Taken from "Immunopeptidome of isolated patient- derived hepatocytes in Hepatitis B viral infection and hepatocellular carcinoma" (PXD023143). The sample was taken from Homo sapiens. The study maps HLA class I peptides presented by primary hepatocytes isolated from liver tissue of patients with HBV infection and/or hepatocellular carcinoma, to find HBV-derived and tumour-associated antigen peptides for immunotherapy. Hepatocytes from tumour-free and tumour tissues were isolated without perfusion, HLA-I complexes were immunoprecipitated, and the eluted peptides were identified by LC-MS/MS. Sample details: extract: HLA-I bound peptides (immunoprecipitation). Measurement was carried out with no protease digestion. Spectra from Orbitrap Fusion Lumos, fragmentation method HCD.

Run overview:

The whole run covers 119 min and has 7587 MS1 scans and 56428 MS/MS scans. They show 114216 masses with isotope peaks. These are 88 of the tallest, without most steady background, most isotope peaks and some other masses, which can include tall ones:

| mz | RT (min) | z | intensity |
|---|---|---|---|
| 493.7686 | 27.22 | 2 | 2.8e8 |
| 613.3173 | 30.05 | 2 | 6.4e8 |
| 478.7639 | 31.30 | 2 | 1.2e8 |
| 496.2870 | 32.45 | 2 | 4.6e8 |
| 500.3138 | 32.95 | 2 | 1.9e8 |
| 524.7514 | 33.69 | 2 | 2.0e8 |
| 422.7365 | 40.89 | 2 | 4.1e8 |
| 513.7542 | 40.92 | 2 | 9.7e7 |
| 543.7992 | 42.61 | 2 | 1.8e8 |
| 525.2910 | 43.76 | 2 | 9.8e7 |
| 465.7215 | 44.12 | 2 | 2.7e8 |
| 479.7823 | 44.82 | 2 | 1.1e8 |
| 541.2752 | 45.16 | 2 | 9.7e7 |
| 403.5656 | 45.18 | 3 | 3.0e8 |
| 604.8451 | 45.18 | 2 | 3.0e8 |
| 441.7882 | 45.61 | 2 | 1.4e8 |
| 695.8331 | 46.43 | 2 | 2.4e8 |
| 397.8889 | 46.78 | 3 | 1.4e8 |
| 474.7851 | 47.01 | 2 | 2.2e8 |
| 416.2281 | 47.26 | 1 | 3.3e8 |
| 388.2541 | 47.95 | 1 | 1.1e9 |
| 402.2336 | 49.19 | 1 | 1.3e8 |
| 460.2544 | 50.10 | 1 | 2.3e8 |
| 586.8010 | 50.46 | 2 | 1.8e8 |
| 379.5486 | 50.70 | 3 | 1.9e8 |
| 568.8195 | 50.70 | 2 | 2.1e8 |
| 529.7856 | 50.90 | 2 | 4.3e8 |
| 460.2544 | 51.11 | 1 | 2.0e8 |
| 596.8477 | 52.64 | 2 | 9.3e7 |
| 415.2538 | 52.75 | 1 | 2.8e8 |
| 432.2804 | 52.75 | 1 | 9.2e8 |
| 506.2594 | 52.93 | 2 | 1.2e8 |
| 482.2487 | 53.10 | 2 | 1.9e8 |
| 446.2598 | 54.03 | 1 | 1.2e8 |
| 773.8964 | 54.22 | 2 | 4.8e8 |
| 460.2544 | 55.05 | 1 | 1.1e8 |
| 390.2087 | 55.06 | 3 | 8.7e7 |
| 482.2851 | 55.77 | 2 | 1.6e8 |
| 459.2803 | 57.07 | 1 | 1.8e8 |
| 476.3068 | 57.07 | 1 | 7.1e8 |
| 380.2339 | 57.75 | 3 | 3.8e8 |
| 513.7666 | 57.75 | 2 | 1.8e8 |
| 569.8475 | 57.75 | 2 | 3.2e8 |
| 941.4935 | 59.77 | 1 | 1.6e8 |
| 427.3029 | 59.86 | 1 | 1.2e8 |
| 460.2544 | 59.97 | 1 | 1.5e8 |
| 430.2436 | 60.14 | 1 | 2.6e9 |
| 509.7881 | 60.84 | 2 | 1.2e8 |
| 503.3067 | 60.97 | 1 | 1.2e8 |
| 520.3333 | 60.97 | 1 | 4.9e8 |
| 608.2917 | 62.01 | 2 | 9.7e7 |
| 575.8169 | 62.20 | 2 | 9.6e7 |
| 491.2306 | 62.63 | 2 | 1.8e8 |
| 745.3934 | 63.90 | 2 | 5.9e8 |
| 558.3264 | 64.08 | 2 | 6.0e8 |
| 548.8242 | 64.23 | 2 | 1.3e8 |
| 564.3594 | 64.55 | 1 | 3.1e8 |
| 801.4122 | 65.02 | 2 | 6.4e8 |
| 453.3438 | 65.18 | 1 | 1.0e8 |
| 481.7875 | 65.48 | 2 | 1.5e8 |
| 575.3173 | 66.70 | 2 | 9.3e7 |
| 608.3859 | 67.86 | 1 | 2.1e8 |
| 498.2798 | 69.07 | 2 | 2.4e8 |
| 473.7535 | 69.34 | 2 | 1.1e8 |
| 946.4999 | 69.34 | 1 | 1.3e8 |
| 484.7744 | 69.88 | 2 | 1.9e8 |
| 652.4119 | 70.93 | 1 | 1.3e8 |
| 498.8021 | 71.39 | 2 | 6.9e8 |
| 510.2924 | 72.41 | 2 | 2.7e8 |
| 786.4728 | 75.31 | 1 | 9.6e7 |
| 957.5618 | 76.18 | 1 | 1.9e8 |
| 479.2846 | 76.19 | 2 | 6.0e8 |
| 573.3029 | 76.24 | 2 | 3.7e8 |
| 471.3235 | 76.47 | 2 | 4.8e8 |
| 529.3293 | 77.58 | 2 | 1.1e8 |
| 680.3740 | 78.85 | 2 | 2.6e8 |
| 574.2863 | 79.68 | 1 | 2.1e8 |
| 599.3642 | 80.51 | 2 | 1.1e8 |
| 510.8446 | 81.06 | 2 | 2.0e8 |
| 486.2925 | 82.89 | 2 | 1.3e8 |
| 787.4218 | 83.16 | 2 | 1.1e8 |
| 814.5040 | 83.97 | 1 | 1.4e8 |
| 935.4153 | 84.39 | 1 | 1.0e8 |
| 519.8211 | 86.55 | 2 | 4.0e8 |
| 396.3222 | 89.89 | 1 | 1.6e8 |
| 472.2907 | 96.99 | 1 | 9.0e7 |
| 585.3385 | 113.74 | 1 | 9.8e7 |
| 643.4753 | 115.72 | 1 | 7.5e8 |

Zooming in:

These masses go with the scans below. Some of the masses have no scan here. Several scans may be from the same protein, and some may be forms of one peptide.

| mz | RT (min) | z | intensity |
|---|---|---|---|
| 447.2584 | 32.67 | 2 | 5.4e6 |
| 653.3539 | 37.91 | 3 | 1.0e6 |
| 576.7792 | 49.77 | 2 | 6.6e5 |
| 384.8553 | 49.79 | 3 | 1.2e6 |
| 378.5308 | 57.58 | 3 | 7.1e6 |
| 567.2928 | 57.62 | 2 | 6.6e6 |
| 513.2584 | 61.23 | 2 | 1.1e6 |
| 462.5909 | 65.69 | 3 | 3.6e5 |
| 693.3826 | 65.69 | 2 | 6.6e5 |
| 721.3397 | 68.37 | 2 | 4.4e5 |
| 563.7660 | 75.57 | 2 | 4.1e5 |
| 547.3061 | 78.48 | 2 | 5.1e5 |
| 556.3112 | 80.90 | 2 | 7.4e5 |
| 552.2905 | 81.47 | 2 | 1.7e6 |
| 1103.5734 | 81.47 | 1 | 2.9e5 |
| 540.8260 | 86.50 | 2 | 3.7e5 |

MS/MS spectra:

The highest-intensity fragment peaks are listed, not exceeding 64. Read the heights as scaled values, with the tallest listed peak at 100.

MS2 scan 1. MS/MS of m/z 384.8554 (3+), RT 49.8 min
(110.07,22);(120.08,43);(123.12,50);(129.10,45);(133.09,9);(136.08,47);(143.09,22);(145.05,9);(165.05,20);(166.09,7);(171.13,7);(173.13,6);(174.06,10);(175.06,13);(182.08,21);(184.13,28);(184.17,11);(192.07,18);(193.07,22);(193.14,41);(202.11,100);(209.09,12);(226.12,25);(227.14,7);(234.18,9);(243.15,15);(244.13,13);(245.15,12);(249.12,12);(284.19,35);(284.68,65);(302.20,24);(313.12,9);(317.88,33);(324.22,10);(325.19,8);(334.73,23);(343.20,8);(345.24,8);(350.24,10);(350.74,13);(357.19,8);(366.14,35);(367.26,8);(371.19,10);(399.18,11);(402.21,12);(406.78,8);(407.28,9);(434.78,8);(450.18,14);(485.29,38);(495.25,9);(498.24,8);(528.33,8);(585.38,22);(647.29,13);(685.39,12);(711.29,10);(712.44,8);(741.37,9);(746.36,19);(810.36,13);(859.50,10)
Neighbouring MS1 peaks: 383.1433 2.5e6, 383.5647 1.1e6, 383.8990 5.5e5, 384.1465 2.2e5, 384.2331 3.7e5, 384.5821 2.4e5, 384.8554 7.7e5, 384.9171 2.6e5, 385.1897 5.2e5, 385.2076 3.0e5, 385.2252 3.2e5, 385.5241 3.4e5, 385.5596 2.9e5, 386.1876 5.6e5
Marked peaks: y1 166.09 | y2 313.12 | y3 450.18 | y5 711.29 | y6 810.36 | b3 343.20 | y2-CH4SO 249.12 | y5-CH4SO 647.29 | y6-CH4SO 746.36 | b3-H2O 325.19 | imm(H) 110.07 | imm(F) 120.08
What it could be:
1) VDKVNFHM[+15.9949]F	0.90

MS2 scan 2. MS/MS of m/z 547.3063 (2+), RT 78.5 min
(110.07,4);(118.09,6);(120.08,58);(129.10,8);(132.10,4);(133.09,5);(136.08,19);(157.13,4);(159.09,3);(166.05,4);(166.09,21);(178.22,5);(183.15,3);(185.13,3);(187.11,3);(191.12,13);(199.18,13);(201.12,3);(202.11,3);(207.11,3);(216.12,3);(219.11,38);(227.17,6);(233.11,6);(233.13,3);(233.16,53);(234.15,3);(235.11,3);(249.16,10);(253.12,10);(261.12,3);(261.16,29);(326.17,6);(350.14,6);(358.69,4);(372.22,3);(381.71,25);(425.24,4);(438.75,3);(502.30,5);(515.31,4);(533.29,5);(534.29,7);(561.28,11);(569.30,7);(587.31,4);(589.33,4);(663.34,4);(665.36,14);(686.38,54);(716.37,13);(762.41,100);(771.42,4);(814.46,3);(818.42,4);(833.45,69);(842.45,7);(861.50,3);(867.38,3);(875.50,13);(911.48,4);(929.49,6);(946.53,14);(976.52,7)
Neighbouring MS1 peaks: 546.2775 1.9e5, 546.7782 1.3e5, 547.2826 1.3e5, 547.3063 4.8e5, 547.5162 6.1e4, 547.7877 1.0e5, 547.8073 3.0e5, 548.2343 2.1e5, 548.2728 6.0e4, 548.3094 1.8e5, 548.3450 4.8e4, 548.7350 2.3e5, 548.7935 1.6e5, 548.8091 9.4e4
Marked peaks: y1 118.09 | y2 233.11 | y4 502.30 | y5 665.36 | y6 762.41 | y6 2+ 381.71 | y7 875.50 | y8 946.53 | b2 219.11 | b7 861.50 | b8 976.52 | a2 191.12 | AL-CO internal 157.13 | AL internal 185.13 | PY-CO internal 233.13 | PY internal 261.12 | imm(F) 120.08 | imm(Y) 136.08
What it could be:
1) FALPYIRDV	0.99
Likely interfering peptide: YLFHPIASF, charge 2, m/z 547.79; its peaks: y1 166.09 | y2 253.12 | y5 534.29 | b4 561.28 | b6 771.42 | y7 818.42 | b7 842.45 | b8 929.49

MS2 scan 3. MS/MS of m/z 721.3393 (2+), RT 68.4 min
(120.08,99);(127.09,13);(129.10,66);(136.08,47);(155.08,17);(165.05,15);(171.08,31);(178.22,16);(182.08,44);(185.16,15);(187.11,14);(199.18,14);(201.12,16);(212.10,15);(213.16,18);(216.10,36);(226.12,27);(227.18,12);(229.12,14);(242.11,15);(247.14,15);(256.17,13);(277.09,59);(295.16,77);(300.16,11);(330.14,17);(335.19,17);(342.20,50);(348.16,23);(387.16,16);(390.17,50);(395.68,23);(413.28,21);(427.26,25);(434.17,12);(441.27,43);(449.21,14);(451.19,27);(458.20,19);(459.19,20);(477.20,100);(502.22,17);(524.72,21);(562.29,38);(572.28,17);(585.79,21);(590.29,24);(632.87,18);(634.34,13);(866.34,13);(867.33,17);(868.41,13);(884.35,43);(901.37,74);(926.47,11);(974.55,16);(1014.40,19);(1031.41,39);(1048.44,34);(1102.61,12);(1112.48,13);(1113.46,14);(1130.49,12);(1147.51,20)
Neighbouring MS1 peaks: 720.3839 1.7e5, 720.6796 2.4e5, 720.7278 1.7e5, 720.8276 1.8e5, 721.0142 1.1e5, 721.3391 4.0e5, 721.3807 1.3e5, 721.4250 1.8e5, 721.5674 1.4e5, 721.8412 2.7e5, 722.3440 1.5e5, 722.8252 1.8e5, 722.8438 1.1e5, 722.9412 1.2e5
Marked peaks: y1 182.08 | y2 295.16 | b2 216.10 | b3 330.14 | b4 458.20 | b8 901.37 | b9 1048.44 | b10 1147.51 | b8-NH3 884.35 | b9-NH3 1031.41 | b10-NH3 1130.49 | imm(F) 120.08 | imm(Y) 136.08
What it could be:
1) SQNQSNNQFVLY	0.99

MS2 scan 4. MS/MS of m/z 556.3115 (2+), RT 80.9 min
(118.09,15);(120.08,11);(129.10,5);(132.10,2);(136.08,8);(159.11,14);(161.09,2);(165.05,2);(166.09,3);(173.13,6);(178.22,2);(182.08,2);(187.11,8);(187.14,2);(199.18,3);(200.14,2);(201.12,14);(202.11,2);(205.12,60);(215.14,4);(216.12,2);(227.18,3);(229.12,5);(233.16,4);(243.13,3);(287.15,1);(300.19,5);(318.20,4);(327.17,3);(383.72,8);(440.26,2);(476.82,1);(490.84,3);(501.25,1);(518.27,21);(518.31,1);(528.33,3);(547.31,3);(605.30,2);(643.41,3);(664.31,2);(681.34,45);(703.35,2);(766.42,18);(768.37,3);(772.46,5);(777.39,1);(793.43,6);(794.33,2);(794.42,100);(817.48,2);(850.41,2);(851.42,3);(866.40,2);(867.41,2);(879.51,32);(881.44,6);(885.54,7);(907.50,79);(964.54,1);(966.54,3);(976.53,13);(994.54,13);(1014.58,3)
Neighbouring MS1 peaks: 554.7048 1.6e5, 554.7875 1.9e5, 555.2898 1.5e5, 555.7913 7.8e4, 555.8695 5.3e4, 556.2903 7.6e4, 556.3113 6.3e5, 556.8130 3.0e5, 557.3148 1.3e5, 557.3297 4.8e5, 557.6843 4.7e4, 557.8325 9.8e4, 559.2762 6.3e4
Marked peaks: y1 118.09 | y2 205.12 | y3 318.20 | y8 964.54 | b4 518.27 | b5 681.34 | b6 794.42 | b7 907.50 | b8 994.54 | y2-H2O 187.11 | y3-H2O 300.19 | b2-NH3 287.15 | b4-NH3 501.25 | b5-NH3 664.31 | b6-NH3 777.39 | b8-H2O 976.53 | a6 766.42 | a7 879.51 | a8 966.54 | p-H2O 2+ 547.31 | LS-CO internal 173.13 | IL-CO internal 199.18 | LS internal 201.12 | IL internal 227.18 | imm(F) 120.08 | imm(Y) 136.08
What it could be:
1) FRVDYILSV	0.99

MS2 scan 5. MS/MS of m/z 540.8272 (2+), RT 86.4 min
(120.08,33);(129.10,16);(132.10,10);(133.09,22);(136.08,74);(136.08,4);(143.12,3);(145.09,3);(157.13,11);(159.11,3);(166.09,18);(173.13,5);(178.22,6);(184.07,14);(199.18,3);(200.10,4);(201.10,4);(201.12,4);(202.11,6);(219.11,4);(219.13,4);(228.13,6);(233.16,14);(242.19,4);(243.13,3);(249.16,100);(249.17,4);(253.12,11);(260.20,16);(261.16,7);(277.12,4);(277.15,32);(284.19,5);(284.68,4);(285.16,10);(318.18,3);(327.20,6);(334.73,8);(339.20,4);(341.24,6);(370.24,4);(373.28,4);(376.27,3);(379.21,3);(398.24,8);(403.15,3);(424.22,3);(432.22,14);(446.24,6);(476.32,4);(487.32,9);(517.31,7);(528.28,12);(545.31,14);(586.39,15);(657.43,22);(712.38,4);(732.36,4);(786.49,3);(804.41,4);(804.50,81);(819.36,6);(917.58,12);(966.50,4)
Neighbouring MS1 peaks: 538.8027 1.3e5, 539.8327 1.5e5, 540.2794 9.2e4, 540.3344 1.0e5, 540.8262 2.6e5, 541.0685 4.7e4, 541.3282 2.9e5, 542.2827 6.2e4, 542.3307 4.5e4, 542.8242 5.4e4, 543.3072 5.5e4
Marked peaks: y1 132.10 | y2 260.20 | y3 373.28 | y4 487.32 | y5 586.39 | y6 657.43 | y7 804.50 | y8 917.58 | b2 277.15 | b3 424.22 | y2-H2O 242.19 | a2 249.16 | FA internal 219.11 | NI internal 228.13 | LF-CO internal 233.16 | LF internal 261.16 | AVN internal 285.16 | FAV internal 318.18 | VNI internal 327.20 | AVNI internal 398.24 | FAVN internal 432.22 | imm(F) 120.08 | imm(Y) 136.08
What it could be:
1) YLFAVNIKL	0.99

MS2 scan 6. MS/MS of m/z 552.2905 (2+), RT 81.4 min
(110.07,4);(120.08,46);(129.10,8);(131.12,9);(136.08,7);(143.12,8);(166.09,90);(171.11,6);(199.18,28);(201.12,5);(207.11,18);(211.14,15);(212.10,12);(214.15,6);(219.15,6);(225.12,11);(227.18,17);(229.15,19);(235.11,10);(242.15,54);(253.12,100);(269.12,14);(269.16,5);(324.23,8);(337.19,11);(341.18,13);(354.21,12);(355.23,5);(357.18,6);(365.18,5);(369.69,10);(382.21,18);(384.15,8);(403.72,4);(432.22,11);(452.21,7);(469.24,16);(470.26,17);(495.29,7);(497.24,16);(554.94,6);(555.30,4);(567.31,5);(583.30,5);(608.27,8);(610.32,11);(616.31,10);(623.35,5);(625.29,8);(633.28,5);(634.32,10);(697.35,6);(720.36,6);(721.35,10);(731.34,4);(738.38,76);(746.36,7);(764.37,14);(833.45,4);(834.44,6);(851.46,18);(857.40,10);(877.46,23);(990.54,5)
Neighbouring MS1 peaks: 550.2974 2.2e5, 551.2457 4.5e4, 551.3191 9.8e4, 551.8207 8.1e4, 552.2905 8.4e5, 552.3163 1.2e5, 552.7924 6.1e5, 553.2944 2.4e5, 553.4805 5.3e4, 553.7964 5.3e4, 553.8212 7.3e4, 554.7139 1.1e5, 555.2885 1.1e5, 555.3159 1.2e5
Marked peaks: y1 166.09 | y2 253.12 | y6 634.32 | b2 242.15 | b3 355.23 | b4 470.26 | b5 567.31 | b7 738.38 | b8 851.46 | y2-H2O 235.11 | y6-H2O 616.31 | y7-H2O 731.34 | b2-NH3 225.12 | b7-H2O 720.36 | b7-NH3 721.35 | b8-H2O 833.45 | b8-NH3 834.44 | a2 214.15 | GL-CO internal 143.12 | GL internal 171.11 | LS internal 201.12 | PN internal 212.10 | PNG internal 269.12 | QID internal 357.18 | PNGL internal 382.21 | DPNG internal 384.15 | PNGLS internal 469.24 | imm(F) 120.08
What it could be:
1) IQIDPNGLSF	0.99

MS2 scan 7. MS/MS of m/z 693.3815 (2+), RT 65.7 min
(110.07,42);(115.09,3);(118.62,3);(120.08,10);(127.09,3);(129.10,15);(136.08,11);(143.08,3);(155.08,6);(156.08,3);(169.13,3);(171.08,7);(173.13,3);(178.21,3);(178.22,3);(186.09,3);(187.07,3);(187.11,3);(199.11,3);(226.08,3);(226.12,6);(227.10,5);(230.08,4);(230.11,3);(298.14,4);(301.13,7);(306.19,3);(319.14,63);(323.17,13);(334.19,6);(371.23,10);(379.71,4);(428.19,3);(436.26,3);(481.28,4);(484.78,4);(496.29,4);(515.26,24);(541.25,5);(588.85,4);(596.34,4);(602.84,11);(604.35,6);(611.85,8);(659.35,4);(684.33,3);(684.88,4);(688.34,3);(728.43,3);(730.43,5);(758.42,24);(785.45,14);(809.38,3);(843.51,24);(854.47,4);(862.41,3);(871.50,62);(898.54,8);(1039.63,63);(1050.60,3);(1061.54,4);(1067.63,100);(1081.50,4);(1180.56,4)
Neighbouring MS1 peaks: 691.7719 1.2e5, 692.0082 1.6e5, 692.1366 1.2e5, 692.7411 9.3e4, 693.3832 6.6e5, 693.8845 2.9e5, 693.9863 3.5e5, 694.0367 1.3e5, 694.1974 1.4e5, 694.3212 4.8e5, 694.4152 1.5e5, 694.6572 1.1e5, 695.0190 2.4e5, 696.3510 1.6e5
Marked peaks: y2 319.14 | y4 515.26 | b4 496.29 | b5 659.35 | b6 758.42 | b6 2+ 379.71 | b7 871.50 | b7 2+ 436.26 | b8 2+ 484.78 | b9 1067.63 | b10 2+ 602.84 | y2-H2O 301.13 | b7-NH3 854.47 | b9-NH3 1050.60 | a6 730.43 | a7 843.51 | a9 1039.63 | PE-CO internal 199.11 | PE internal 227.10 | PVH internal 334.19 | imm(H) 110.07 | imm(Y) 136.08
What it could be:
1) RLPEYVIPVHY	0.99

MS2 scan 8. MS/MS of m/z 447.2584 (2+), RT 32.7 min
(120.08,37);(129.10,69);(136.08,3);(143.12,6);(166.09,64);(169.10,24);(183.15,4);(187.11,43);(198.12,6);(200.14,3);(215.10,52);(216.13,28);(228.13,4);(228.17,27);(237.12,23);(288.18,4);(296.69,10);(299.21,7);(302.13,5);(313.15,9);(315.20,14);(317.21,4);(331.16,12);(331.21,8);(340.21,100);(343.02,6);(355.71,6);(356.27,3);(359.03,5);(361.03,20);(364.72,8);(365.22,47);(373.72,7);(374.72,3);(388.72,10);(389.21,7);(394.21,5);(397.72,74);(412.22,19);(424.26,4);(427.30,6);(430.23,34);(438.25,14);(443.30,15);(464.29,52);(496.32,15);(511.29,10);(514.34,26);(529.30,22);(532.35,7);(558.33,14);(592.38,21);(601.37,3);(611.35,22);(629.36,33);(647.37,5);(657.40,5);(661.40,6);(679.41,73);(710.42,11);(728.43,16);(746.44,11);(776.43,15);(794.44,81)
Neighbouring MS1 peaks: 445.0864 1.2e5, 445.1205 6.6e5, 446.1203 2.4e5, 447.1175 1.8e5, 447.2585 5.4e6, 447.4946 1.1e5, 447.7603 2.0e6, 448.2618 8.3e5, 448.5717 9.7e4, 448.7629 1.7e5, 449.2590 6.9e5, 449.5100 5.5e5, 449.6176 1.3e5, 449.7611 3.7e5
Marked peaks: y1 166.09 | y2 237.12 | y3 365.22 | y4 464.29 | y5 592.38 | y5 2+ 296.69 | y6 679.41 | y6 2+ 340.21 | y7 794.44 | y7 2+ 397.72 | b2 215.10 | b3 302.13 | b4 430.23 | b5 529.30 | b6 657.40 | b7 728.43 | b7 2+ 364.72 | y5-NH3 2+ 288.18 | y6-H2O 661.40 | y6-H2O 2+ 331.21 | y7-H2O 776.43 | y7-H2O 2+ 388.72 | y7-NH3 2+ 389.21 | b4-H2O 412.22 | b5-H2O 511.29 | b7-H2O 710.42 | b7-H2O 2+ 355.71 | a2 187.11 | p-H2O 2+ 438.25 | SK-H2O internal 198.12 | KA internal 200.14 | SK internal 216.13 | KV internal 228.17 | VKA internal 299.21 | DSK-H2O internal 313.15 | SKV internal 315.20 | DSK internal 331.16 | KVK internal 356.27 | KVKA internal 427.30 | SKVK internal 443.30 | imm(F) 120.08
What it could be:
1) VDSKVKAF	0.99

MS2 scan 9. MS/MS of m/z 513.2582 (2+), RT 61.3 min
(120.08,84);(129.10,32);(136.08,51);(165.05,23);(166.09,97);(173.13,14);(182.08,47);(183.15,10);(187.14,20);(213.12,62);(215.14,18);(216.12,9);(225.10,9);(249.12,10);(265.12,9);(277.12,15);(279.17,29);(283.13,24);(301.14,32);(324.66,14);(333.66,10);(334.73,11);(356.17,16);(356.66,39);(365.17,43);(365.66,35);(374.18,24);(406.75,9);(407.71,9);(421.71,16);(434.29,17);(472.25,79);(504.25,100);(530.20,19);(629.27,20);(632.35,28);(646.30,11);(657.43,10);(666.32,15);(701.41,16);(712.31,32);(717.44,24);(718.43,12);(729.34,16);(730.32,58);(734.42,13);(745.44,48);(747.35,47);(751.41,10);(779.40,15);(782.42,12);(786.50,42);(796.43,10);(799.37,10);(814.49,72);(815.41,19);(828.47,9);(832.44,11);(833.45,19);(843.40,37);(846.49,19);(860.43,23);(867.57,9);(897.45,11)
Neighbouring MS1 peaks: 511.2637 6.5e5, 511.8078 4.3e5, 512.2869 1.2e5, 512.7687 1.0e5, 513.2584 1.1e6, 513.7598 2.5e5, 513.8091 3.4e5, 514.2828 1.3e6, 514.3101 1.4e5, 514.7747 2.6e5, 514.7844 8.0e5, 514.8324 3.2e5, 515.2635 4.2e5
Marked peaks: y1 166.09 | y2 279.17 | y6 782.42 | y7 897.45 | b5 646.30 | b6 747.35 | b6 2+ 374.18 | b7 860.43 | y6-CH4SO 718.43 | y7-CH4SO 833.45 | b4-NH3 530.20 | b5-NH3 629.27 | b6-H2O 729.34 | b6-NH3 730.32 | b6-H2O 2+ 365.17 | b6-NH3 2+ 365.66 | b7-CH4SO 796.43 | b7-NH3 843.40 | b7-H2O 2+ 421.71 | a7 832.44 | p-H2O 2+ 504.25 | TL-CO internal 187.14 | TL internal 215.14 | imm(F) 120.08
What it could be:
1) QDM[+15.9949]RVTLF	0.99

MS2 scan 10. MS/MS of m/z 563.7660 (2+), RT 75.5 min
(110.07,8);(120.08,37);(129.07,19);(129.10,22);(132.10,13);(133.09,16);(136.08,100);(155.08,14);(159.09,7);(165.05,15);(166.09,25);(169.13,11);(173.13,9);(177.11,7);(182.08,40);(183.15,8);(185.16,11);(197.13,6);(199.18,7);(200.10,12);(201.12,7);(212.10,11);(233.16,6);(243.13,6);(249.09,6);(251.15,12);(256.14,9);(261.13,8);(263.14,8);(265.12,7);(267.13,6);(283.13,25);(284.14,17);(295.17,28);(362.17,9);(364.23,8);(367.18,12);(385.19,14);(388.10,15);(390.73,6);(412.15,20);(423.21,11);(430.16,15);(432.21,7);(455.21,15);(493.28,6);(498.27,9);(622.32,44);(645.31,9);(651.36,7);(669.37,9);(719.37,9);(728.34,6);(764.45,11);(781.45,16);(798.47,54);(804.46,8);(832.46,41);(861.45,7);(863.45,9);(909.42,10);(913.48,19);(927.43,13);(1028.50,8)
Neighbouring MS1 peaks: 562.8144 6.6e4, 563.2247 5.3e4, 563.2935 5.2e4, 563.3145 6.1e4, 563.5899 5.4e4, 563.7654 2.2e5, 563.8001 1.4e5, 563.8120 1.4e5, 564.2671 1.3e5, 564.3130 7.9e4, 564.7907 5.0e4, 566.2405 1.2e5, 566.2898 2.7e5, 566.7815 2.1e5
Marked peaks: y1 182.08 | y2 283.13 | y3 430.16 | y7 927.43 | b2 129.07 | b3 200.10 | y2-H2O 265.12 | y3-H2O 412.15 | y7-H2O 909.42 | TLM[+15.9949] internal 362.17 | PWT-H2O internal 367.18 | PWT internal 385.19 | PWTL internal 498.27 | PWTLM[+15.9949] internal 645.31 | imm(Y) 136.08 | imm(W) 159.09
What it could be:
1) AGAPWTLM[+15.9949]TY	0.99
Likely interfering peptide: HLLEEPIYL, charge 2, m/z 563.81; its peaks: y1 132.10 | b2 251.15 | y2 295.17 | b3 364.23 | b4 493.28 | b5 622.32 | b6 719.37 | b7 832.46

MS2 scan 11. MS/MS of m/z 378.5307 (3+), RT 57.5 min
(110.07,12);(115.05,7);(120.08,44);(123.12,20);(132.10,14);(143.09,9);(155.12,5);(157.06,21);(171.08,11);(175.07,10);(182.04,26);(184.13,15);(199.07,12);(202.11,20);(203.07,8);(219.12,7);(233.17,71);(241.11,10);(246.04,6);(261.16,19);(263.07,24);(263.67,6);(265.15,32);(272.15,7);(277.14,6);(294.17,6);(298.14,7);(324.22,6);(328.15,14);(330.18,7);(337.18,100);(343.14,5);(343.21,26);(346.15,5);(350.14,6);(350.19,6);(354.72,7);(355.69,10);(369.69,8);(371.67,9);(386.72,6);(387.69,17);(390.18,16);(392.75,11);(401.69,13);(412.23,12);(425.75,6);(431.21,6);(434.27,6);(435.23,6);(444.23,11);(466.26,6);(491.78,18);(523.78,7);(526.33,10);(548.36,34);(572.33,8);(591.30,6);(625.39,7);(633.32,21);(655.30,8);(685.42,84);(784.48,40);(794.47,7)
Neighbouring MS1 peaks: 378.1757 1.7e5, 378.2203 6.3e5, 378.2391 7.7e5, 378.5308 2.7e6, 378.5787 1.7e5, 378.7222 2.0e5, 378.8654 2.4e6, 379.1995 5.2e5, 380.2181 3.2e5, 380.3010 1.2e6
Marked peaks: y1 132.10 | y4 548.36 | y5 685.42 | y5 2+ 343.21 | y6 784.48 | y6 2+ 392.75 | y7 2+ 466.26 | y8 2+ 523.78 | b2 203.07 | b6 2+ 371.67 | y7-CH4SO 2+ 434.27 | y8-CH4SO 2+ 491.78 | a2 175.07 | imm(H) 110.07 | imm(F) 120.08
What it could be:
1) SDM[+15.9949]VHRFLL	0.99

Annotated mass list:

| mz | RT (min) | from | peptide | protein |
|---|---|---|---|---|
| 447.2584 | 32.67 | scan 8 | VDSKVKAF | MOSPD2 |
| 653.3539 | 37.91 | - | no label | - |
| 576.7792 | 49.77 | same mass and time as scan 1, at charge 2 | VDKVNFHM[+15.9949]F | GNAS (or a close relative) |
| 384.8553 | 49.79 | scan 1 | VDKVNFHM[+15.9949]F | GNAS (or a close relative) |
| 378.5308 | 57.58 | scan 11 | SDM[+15.9949]VHRFLL | ERAP1 |
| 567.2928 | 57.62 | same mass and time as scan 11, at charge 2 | SDM[+15.9949]VHRFLL | ERAP1 |
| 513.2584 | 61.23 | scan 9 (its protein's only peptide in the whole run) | QDM[+15.9949]RVTLF | TCTA (rests on one peptide) |
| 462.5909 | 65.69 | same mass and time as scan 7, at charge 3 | RLPEYVIPVHY | ERAP1 |
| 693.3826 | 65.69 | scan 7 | RLPEYVIPVHY | ERAP1 |
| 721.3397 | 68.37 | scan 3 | SQNQSNNQFVLY | KNG1 |
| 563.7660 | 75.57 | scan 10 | AGAPWTLM[+15.9949]TY | UROD |
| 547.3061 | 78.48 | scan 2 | FALPYIRDV | UROD |
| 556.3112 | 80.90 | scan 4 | FRVDYILSV | GNAS |
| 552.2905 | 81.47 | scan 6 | IQIDPNGLSF | KNG1 |
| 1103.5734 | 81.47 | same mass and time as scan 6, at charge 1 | IQIDPNGLSF | KNG1 |
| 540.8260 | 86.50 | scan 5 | YLFAVNIKL | CMTR1 |

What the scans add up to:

- Scans 1 and 4: 2 peptides of Guanine nucleotide-binding protein G(s) subunit alpha isoforms short (GNAS, P63092). These scans cover residues 126-134 and 214-222 of its 394 residues. 1 of the peptides could also come from a close relative.
- Scans 2 and 10: 2 peptides of Uroporphyrinogen decarboxylase (UROD, P06132). These scans cover residues 155-164 and 232-240 of its 367 residues.
- Scans 3 and 6: 2 peptides of Kininogen-1 (KNG1, P01042). These scans cover residues 46-57 and 591-600 of its 644 residues.
- Scans 7 and 11: 2 peptides of Endoplasmic reticulum aminopeptidase 1 (ERAP1, Q9NZ08). These scans cover residues 53-63 and 574-582 of its 941 residues.